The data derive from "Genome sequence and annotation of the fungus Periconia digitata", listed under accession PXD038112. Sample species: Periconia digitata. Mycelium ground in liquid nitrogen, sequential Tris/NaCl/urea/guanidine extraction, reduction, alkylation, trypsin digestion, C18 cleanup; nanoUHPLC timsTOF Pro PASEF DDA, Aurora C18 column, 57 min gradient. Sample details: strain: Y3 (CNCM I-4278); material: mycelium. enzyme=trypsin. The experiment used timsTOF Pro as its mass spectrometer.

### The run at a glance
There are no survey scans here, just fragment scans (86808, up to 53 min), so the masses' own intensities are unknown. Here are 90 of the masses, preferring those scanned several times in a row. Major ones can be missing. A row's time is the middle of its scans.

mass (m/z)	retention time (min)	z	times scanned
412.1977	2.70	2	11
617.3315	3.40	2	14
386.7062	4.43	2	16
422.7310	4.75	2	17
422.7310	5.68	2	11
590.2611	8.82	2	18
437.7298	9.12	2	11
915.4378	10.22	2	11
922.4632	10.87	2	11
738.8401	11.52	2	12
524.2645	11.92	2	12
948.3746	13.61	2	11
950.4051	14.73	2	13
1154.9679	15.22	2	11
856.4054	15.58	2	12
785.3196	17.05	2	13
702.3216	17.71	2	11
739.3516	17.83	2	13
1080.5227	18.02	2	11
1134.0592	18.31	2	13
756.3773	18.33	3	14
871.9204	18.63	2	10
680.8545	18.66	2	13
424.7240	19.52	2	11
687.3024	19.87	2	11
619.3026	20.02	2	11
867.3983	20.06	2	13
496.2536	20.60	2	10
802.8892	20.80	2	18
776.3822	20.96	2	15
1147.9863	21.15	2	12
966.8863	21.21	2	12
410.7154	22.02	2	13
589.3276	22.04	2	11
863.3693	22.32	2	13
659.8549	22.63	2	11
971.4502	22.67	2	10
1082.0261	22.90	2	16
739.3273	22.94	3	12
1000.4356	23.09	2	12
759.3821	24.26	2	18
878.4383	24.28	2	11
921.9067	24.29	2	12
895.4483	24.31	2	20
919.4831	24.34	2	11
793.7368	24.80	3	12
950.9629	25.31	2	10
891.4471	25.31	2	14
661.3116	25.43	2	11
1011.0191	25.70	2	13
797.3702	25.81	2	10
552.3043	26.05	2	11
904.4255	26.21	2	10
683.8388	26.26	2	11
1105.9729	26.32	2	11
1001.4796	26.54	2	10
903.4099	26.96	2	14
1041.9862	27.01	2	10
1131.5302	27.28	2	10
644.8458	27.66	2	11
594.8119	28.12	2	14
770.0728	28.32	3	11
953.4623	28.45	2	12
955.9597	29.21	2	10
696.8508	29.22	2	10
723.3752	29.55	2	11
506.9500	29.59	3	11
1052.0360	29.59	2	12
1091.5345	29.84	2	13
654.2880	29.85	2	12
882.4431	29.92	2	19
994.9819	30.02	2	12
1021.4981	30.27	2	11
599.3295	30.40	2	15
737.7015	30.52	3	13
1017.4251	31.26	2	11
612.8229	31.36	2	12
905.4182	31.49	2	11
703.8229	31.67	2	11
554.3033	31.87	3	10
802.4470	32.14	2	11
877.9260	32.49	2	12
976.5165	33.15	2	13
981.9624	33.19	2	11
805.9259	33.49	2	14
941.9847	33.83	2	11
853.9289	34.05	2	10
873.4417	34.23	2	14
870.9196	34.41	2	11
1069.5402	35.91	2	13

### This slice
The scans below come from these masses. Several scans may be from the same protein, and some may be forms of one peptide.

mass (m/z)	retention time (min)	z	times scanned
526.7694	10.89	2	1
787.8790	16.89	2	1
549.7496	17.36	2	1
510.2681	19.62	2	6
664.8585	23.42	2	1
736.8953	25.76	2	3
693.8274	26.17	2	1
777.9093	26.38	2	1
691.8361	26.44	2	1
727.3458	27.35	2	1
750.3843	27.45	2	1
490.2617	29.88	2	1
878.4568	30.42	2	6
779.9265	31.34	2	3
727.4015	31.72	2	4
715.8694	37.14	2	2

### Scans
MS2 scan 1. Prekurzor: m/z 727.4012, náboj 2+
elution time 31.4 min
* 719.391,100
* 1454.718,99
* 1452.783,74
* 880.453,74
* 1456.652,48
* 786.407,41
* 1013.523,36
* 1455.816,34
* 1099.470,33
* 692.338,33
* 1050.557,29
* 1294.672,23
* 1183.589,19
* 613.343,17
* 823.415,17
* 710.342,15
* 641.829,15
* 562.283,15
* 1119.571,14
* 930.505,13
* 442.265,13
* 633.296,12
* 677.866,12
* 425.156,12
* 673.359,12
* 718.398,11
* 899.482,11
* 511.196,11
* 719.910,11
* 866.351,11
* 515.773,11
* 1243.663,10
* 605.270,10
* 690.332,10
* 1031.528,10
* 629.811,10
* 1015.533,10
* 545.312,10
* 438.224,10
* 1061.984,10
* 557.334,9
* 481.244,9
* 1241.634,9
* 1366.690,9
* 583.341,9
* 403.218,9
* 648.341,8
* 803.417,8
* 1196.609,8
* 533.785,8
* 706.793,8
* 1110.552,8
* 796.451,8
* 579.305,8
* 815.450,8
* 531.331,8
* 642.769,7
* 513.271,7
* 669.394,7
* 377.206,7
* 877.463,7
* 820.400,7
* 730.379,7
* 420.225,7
Annotated peaks:
y13++ 677.866
p-H2O++ 718.398
y8 786.407
b8 796.451
y9 899.482
y10 1013.523
y12 1241.634
ID: VLEVNLGASPADLR (90%)
From: Dynein heavy chain, cytoplasmic (PDIGIT_LOCUS1731, A0A9W4U3R9)

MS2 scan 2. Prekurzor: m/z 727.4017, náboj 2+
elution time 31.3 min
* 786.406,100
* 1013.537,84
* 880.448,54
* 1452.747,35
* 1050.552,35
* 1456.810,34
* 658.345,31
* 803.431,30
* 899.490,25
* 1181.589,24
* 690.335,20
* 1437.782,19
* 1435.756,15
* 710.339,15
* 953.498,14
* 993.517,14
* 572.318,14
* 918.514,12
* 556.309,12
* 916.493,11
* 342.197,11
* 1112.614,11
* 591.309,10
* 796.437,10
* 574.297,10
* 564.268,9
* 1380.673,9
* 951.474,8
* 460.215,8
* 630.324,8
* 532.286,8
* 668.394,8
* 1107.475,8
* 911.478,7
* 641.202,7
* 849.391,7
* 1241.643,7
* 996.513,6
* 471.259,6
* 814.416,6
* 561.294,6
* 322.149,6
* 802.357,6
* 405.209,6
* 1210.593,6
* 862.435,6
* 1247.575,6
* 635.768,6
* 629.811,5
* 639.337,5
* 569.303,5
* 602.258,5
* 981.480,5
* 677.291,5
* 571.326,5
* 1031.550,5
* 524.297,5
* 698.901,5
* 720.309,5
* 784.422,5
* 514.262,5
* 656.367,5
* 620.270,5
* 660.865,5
The same precursor as scan 1 and at about the same time. Recurring here: that scan's b8, y8, y9, y10 and y12.
Annotated peaks:
b3 342.197
y5 571.326
y6 658.345
b6 668.394
y8 786.406
b8 796.437
y9 899.490
y10-NH3 996.513
y10 1013.537
y11 1112.614
y12 1241.643
ID: VLEVNLGASPADLR (99%)
From: Dynein heavy chain, cytoplasmic (PDIGIT_LOCUS1731, A0A9W4U3R9)

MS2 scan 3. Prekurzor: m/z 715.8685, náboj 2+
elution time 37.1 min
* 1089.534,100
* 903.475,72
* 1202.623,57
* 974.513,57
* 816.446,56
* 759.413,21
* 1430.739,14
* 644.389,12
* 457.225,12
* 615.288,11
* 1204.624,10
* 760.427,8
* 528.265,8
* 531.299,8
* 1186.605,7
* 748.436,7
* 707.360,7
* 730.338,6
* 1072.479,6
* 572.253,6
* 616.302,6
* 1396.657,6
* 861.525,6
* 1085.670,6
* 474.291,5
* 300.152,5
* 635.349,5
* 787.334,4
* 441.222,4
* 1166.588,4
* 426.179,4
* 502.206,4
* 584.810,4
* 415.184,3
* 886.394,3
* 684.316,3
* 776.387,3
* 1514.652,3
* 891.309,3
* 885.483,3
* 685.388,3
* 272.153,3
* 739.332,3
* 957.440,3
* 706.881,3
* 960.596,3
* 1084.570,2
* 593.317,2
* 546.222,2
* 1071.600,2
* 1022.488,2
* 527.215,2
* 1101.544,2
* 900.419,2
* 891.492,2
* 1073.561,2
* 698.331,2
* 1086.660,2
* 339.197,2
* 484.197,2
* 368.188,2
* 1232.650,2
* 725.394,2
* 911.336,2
Annotated peaks:
int LDA 300.152
b4 457.225
y4 474.291
b5 528.265
b6 615.288
y6 644.389
p-H2O++ 706.881
p-NH3++ 707.360
y7 759.413
b8 787.334
y8 816.446
y9-H2O 885.483
b9 900.419
y9 903.475
b10 957.440
y10 974.513
b11 1072.479
y11 1089.534
y12 1202.623
ID: DILDASGDLGDIVK (99%)
From: Dynein heavy chain, cytoplasmic (PDIGIT_LOCUS1731, A0A9W4U3R9)

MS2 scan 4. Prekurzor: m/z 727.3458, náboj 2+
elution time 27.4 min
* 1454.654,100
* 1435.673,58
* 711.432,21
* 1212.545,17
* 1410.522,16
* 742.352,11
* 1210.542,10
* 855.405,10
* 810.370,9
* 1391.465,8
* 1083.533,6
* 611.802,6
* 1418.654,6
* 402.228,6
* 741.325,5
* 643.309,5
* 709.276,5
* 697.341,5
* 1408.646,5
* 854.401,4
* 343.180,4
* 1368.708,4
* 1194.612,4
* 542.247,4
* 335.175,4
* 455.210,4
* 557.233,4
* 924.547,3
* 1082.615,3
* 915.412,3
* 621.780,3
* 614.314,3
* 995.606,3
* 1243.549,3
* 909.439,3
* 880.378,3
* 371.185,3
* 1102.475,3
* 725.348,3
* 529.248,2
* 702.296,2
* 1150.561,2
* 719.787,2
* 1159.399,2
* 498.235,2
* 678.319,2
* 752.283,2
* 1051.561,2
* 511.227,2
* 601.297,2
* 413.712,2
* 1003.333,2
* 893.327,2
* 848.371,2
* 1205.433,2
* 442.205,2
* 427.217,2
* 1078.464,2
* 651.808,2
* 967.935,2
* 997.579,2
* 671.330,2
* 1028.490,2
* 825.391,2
Annotated peaks:
y3 335.175
b4-NH3 455.210
y4 498.235
y6 741.325
b7-NH3 825.391
y7 854.401
y9 1083.533
y10 1212.545
ID: QIETQLENYMGK (90%)
From: Dynein heavy chain, cytoplasmic (PDIGIT_LOCUS1731, A0A9W4U3R9)

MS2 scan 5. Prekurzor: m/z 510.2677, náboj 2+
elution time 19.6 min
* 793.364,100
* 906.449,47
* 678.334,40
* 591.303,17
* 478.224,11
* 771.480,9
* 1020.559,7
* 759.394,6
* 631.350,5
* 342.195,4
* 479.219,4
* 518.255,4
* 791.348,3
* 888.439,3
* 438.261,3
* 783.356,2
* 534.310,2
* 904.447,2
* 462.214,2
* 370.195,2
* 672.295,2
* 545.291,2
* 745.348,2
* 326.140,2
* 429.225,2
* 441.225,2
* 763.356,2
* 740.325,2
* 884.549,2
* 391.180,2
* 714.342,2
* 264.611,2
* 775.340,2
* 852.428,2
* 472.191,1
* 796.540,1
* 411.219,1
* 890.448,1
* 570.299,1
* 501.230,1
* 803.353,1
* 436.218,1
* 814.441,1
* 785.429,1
Annotated peaks:
b3 342.195
b4-H2O 411.219
b4 429.225
y4 478.224
y5 591.303
y6 678.334
y7 793.364
y8-H2O 888.439
y8 906.449
ID: LLDSLSSER (99%)
From: Dynein heavy chain, cytoplasmic (PDIGIT_LOCUS1731, A0A9W4U3R9)

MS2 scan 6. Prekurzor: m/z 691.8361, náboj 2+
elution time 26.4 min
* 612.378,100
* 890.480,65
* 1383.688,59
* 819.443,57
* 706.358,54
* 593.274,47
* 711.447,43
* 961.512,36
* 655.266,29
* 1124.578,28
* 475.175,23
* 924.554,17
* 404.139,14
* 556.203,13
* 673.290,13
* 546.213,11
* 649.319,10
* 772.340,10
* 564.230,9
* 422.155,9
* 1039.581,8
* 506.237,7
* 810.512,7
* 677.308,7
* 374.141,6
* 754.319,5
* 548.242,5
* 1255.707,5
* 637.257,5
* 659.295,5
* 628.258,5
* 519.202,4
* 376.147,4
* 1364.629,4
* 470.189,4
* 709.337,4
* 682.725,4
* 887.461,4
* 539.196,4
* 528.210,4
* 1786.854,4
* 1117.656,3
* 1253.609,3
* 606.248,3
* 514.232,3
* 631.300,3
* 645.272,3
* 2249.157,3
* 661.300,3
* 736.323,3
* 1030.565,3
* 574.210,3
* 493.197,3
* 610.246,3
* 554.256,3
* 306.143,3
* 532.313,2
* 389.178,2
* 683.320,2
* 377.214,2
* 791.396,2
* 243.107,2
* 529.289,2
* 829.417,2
Annotated peaks:
int YAA 306.143
b3-H2O 404.139
b3 422.155
b4-H2O 475.175
b4 493.197
y4 506.237
b5-H2O 546.213
b5 564.230
y5 593.274
a6 649.319
b6-H2O 659.295
b6 677.308
p-NH3++ 683.320
y6 706.358
y7 819.443
y8 890.480
y9 961.512
y10 1124.578
y11 1253.609
ID: EEYAALISETEK (99%)
From: Dynein heavy chain, cytoplasmic (PDIGIT_LOCUS1731, A0A9W4U3R9)
Likely interfering peptide: EAGSDNVVPQLVR, 2+, precursor 692.36. Ions: b6 574.210, y5 612.378, y6 711.447, b8 772.340, y7 810.512, y8 924.554, y9 1039.581

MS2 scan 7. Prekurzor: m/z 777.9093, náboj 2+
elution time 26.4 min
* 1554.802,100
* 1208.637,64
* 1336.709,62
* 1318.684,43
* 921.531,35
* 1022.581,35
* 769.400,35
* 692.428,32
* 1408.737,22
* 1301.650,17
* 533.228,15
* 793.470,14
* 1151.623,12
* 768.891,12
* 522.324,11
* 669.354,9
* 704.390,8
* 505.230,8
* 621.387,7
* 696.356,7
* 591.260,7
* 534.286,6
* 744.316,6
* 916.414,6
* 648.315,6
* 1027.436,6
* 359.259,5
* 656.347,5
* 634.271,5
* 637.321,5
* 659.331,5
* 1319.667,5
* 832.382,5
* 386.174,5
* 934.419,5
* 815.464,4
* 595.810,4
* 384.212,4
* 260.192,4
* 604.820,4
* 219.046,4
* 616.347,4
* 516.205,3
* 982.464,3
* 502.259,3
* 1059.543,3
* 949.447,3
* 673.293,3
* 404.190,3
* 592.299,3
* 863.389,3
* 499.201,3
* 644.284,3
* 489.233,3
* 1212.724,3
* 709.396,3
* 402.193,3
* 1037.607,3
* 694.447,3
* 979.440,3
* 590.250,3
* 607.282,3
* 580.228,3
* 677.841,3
Annotated peaks:
y2 260.192
y3 359.259
b4-H2O 386.174
int TQTA 402.193
b4 404.190
b5-NH3 516.205
y4 522.324
b5 533.228
y11-H2O++ 595.810
y11++ 604.820
y5 621.387
b6 634.271
y6 692.428
y13++ 704.390
b7-H2O 744.316
p-H2O++ 768.891
p-NH3++ 769.400
y7 793.470
b8 863.389
b9-H2O 916.414
y8 921.531
b9 934.419
y9 1022.581
y10 1151.623
y11 1208.637
y12-H2O 1318.684
y12-NH3 1319.667
y12 1336.709
b13 1408.737
p 1554.802
ID: FAQGETQTAVYVLK (99%)
From: Dynein heavy chain, cytoplasmic (PDIGIT_LOCUS1731, A0A9W4U3R9)

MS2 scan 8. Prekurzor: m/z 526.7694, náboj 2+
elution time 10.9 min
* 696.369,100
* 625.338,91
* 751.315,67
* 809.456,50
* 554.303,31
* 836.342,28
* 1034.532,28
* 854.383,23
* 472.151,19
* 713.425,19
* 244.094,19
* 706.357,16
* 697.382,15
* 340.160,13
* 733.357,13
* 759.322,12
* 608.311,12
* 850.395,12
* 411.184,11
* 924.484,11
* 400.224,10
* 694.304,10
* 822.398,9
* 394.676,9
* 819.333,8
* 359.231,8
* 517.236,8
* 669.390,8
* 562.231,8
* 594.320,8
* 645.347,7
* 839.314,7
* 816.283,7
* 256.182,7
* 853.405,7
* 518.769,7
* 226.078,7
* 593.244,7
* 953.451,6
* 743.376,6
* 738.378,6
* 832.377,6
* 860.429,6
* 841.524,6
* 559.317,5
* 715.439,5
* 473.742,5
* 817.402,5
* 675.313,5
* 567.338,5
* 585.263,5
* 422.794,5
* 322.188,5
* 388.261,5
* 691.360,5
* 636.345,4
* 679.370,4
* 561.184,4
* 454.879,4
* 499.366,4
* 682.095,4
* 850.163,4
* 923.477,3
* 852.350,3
Annotated peaks:
b2-H2O 226.078
b2 244.094
int ALH 322.188
b4-NH3 411.184
y4 554.303
b6-H2O 594.320
y5-NH3 608.311
y5 625.338
y6 696.369
y7 809.456
b8-H2O 860.429
y8 924.484
ID: QDIAALHER (99%)
From: Dynein heavy chain, cytoplasmic (PDIGIT_LOCUS1731, A0A9W4U3R9)

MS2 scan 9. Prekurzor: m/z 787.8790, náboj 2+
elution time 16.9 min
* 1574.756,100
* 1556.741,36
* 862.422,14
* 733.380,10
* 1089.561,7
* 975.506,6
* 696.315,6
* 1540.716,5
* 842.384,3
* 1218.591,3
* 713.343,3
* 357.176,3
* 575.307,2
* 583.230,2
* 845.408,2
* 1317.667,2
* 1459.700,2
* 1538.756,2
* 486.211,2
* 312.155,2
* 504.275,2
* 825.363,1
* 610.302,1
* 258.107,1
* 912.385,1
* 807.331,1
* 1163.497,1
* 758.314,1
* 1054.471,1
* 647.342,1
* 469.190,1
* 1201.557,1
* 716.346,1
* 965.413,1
Annotated peaks:
b2 258.107
b3 357.176
b4-NH3 469.190
y4 504.275
y5 575.307
b5-NH3 583.230
b6-NH3 696.315
b6 713.343
y7 733.380
b7-NH3 825.363
b7 842.384
y8 862.422
b8-NH3 912.385
y9 975.506
b10-NH3 1054.471
y11-NH3 1201.557
y11 1218.591
y12 1317.667
p 1574.756
ID: QEVENLESAAQQTK (99%)
From: Dynein heavy chain, cytoplasmic (PDIGIT_LOCUS1731, A0A9W4U3R9)

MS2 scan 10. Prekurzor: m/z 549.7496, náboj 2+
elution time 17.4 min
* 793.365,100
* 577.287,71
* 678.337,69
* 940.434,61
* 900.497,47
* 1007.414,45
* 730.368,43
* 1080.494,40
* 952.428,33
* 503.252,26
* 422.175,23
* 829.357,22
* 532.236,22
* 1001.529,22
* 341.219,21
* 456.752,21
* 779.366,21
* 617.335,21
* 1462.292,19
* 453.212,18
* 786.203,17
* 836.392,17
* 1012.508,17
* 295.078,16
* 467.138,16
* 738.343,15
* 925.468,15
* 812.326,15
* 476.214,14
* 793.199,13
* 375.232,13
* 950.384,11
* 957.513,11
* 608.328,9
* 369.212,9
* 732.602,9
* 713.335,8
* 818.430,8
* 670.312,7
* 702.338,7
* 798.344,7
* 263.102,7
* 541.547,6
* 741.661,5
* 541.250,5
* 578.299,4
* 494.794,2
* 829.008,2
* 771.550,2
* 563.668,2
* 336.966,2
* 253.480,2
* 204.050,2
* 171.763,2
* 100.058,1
Annotated peaks:
y3 375.232
y5 577.287
y6 678.337
y7 793.365
y8 940.434
ID: GTFDTSDISR (85%) / anything else (15%)
From: Dynein heavy chain, cytoplasmic (PDIGIT_LOCUS1731, A0A9W4U3R9)

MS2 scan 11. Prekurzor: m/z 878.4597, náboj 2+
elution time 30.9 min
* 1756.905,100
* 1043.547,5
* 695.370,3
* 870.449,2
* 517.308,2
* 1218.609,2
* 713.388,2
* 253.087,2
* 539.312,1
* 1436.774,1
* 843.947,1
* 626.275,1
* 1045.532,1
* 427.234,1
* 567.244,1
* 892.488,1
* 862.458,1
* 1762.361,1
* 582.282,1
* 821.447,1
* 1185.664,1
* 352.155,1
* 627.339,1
Annotated peaks:
y4 517.308
b6 539.312
b8-H2O 695.370
b8 713.388
y9 1043.547
ID: APGSLLSSPNISDTLQR (60%) / anything else (40%)
From: Dynein heavy chain, cytoplasmic (PDIGIT_LOCUS1731, A0A9W4U3R9), if the peptide is right

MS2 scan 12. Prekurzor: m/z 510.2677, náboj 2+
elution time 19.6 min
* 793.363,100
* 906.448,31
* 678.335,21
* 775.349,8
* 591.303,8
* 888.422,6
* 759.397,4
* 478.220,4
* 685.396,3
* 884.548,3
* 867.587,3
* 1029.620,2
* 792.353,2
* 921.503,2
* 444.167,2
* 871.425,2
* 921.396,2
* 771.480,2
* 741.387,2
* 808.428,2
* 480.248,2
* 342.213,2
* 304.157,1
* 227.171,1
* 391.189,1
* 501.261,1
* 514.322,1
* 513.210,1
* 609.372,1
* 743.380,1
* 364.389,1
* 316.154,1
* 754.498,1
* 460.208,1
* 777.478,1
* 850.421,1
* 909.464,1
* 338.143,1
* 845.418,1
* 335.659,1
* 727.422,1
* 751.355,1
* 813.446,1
The same precursor as scan 5 and at about the same time. Recurring here: that scan's y4, y5, y6, y7 and y8.
Annotated peaks:
b2 227.171
y2 304.157
y3 391.189
y4-H2O 460.208
y4 478.220
p-H2O++ 501.261
y5 591.303
y6 678.335
y7-H2O 775.349
y7 793.363
b8 845.418
y8-H2O 888.422
y8 906.448
ID: LLDSLSSER (99%)
From: Dynein heavy chain, cytoplasmic (PDIGIT_LOCUS1731, A0A9W4U3R9)

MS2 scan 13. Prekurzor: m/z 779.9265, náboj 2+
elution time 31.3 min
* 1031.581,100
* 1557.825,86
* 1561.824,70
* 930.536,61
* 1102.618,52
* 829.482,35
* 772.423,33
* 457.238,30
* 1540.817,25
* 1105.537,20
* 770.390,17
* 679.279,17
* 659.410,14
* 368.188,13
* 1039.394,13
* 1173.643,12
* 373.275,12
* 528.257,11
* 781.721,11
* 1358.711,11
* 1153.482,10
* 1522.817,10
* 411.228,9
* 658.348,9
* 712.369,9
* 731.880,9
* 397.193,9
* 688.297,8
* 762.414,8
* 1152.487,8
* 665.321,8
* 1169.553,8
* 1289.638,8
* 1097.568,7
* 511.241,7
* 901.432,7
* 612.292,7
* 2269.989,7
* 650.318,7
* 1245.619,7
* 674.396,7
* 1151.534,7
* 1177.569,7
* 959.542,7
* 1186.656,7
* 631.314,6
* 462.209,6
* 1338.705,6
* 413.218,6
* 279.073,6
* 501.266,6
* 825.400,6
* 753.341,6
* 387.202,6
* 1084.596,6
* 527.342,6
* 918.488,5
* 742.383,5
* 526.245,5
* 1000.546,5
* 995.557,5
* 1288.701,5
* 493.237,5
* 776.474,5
Annotated peaks:
b4-H2O 368.188
y3 373.275
b5 457.238
b6-NH3 511.241
b7-NH3 612.292
y7 829.482
b10 901.432
y8 930.536
y9 1031.581
y10-H2O 1084.596
y10 1102.618
b12-NH3 1169.553
y11 1173.643
ID: AISNAATTGNWVLIK (99%)
From: Dynein heavy chain, cytoplasmic (PDIGIT_LOCUS1731, A0A9W4U3R9)

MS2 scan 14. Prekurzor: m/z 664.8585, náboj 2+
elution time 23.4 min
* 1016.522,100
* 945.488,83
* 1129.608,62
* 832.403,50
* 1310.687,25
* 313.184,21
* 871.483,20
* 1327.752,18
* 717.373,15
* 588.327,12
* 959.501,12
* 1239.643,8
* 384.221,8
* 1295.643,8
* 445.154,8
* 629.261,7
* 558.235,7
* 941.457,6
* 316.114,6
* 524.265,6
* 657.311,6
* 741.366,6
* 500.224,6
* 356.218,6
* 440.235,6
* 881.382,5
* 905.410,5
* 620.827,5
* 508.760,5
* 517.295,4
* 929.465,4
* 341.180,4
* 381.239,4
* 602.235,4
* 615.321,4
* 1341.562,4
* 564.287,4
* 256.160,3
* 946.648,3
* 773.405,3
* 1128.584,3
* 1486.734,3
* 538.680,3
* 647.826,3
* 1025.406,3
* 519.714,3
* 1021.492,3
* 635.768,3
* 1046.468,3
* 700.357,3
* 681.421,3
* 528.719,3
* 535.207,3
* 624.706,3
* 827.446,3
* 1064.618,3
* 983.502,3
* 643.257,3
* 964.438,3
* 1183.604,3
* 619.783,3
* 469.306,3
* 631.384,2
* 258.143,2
Annotated peaks:
y2-NH3 258.143
b3 313.184
int DEA 316.114
b4 384.221
int DEAE 445.154
y9++ 508.760
y4 517.295
y5 588.327
y11-NH3++ 620.827
y6-NH3 700.357
y6 717.373
b7 741.366
y7 832.403
b9 941.457
y8 945.488
y9 1016.522
y10 1129.608
y11-H2O 1239.643
ID: AQLAIDEAEIQK (90%)
From: Dynein heavy chain, cytoplasmic (PDIGIT_LOCUS1731, A0A9W4U3R9)

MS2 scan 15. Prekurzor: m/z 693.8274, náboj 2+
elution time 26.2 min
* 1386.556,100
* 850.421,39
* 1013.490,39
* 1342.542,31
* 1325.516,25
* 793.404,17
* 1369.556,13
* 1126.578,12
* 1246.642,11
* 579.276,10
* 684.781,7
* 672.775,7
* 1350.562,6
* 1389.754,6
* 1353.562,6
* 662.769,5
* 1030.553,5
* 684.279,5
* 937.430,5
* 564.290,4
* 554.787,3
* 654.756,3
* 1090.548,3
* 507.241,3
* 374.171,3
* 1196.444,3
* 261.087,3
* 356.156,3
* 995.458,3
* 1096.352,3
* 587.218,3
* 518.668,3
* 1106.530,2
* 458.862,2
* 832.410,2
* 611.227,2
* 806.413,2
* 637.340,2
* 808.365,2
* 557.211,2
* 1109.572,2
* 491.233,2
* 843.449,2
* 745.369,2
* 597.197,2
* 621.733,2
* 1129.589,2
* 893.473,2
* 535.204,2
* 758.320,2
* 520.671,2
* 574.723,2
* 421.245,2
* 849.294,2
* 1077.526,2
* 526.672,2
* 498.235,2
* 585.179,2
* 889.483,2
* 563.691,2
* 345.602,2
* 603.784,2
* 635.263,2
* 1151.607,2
Annotated peaks:
b2 261.087
b3 374.171
y9-H2O++ 498.235
y9++ 507.241
y10-H2O++ 554.787
y5 579.276
y7 793.404
y8-H2O 832.410
y8 850.421
y9 1013.490
y10 1126.578
ID: EMLYGTLDSTTR (90%)
From: Dynein heavy chain, cytoplasmic (PDIGIT_LOCUS1731, A0A9W4U3R9)

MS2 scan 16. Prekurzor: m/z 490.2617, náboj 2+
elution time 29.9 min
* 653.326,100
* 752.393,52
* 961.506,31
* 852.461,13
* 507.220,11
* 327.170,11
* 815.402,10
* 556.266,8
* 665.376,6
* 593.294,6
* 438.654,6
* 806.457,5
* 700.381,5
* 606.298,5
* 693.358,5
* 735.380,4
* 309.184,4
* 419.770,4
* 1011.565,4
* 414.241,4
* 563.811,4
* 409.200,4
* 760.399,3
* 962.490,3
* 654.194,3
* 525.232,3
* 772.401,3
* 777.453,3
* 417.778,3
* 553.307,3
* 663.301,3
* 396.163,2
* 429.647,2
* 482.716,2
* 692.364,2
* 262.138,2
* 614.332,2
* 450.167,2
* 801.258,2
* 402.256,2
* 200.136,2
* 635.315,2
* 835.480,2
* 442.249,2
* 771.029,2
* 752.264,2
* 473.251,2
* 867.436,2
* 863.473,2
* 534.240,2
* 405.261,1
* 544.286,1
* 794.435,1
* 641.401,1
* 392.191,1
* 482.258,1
Annotated peaks:
a2 200.136
y2 262.138
b3-H2O 309.184
y5++ 327.170
int PFF 392.191
y3 409.200
int PFFD 507.220
b5-H2O 553.307
y4 556.266
y5-H2O 635.315
y5 653.326
b6-H2O 700.381
y6-NH3 735.380
y6 752.393
b7-H2O 815.402
ID: QVVPFFDK (99%)
From: Dynein heavy chain, cytoplasmic (PDIGIT_LOCUS1731, A0A9W4U3R9)

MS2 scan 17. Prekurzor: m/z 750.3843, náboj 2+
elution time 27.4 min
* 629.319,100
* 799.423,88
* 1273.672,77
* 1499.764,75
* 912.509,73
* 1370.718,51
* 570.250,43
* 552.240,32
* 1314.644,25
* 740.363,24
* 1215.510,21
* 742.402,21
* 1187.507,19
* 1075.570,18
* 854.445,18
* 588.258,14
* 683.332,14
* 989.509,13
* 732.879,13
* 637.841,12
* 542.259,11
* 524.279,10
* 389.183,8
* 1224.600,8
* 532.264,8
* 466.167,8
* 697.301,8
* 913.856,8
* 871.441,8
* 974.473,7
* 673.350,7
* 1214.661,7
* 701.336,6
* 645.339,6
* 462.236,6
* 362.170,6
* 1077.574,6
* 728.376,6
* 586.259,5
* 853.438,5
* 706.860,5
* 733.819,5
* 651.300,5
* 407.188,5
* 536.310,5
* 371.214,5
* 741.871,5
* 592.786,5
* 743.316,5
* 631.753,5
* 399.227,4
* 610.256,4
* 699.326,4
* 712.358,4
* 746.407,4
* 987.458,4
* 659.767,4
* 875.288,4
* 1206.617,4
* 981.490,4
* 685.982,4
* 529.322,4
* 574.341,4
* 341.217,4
Annotated peaks:
int PTY 362.170
b4-H2O 407.188
y5 532.264
b5-H2O 570.250
b5 588.258
y6 629.319
a6 673.350
b6-H2O 683.332
b6 701.336
b7-H2O 740.363
p-NH3++ 741.871
y7 742.402
y8 799.423
b8-H2O 853.438
b8 871.441
y9 912.509
y10 1075.570
b12-H2O 1206.617
b12 1224.600
y12 1273.672
y13 1370.718
p 1499.764
ID: EPPTYLGLPANAEK (99%)
From: Dynein heavy chain, cytoplasmic (PDIGIT_LOCUS1731, A0A9W4U3R9)

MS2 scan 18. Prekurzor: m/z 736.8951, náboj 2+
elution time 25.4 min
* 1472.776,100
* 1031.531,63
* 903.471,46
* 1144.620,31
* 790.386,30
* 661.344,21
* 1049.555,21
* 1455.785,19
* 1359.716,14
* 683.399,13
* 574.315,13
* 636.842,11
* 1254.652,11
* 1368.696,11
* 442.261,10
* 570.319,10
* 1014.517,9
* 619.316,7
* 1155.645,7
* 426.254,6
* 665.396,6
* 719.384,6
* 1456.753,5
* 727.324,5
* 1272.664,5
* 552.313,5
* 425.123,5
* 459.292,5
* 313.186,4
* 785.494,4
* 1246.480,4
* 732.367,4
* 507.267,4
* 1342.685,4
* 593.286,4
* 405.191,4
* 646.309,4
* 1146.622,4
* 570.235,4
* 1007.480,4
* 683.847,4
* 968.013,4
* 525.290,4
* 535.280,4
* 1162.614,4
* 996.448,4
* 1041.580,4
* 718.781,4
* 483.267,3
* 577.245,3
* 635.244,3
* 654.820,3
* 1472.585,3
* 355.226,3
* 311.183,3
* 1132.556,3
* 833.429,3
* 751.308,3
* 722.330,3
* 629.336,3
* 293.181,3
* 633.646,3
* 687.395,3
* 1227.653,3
Annotated peaks:
b4 442.261
y9-H2O++ 507.267
b5-H2O 552.313
b5 570.319
y5 574.315
y11++ 636.842
y6 661.344
b6-H2O 665.396
b6 683.399
y7 790.386
y8 903.471
y9-NH3 1014.517
y9 1031.531
y10 1144.620
y11-H2O 1254.652
y11 1272.664
y12-NH3 1342.685
y12 1359.716
p 1472.776
ID: LSQLQLESENLAK (99%)
From: Dynein heavy chain, cytoplasmic (PDIGIT_LOCUS1731, A0A9W4U3R9)

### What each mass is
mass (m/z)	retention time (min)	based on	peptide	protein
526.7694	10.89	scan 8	QDIAALHER	Dynein heavy chain, cytoplasmic (A0A9W4U3R9)
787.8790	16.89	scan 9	QEVENLESAAQQTK	Dynein heavy chain, cytoplasmic (A0A9W4U3R9)
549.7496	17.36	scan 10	GTFDTSDISR	Dynein heavy chain, cytoplasmic (A0A9W4U3R9)
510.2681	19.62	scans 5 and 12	LLDSLSSER	Dynein heavy chain, cytoplasmic (A0A9W4U3R9)
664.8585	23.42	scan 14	AQLAIDEAEIQK	Dynein heavy chain, cytoplasmic (A0A9W4U3R9)
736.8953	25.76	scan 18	LSQLQLESENLAK	Dynein heavy chain, cytoplasmic (A0A9W4U3R9)
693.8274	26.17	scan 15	EMLYGTLDSTTR	Dynein heavy chain, cytoplasmic (A0A9W4U3R9)
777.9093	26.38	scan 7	FAQGETQTAVYVLK	Dynein heavy chain, cytoplasmic (A0A9W4U3R9)
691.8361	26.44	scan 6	EEYAALISETEK	Dynein heavy chain, cytoplasmic (A0A9W4U3R9)
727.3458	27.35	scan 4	QIETQLENYMGK	Dynein heavy chain, cytoplasmic (A0A9W4U3R9)
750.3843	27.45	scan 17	EPPTYLGLPANAEK	Dynein heavy chain, cytoplasmic (A0A9W4U3R9)
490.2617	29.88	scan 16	QVVPFFDK	Dynein heavy chain, cytoplasmic (A0A9W4U3R9)
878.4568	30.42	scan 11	APGSLLSSPNISDTLQR (uncertain)	Dynein heavy chain, cytoplasmic (A0A9W4U3R9), if the peptide is right
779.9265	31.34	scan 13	AISNAATTGNWVLIK	Dynein heavy chain, cytoplasmic (A0A9W4U3R9)
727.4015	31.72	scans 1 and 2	VLEVNLGASPADLR	Dynein heavy chain, cytoplasmic (A0A9W4U3R9)
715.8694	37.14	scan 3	DILDASGDLGDIVK	Dynein heavy chain, cytoplasmic (A0A9W4U3R9)

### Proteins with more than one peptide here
- Scans 1, 2, 3, 4, 5, 6, 7, 8, 9, 10, 12, 13, 14, 15, 16, 17 and 18: 15 peptides of Dynein heavy chain, cytoplasmic (PDIGIT_LOCUS1731, A0A9W4U3R9). These scans cover residues 36-49, 70-83, 631-639, 670-681, 1126-1135, 1322-1334, 2087-2094, 2263-2274, 3257-3268, 3410-3423, 3445-3456, 3474-3482, 3997-4010, 4060-4074 and 4292-4305 of its 4333 residues. Scan 11 may belong here too.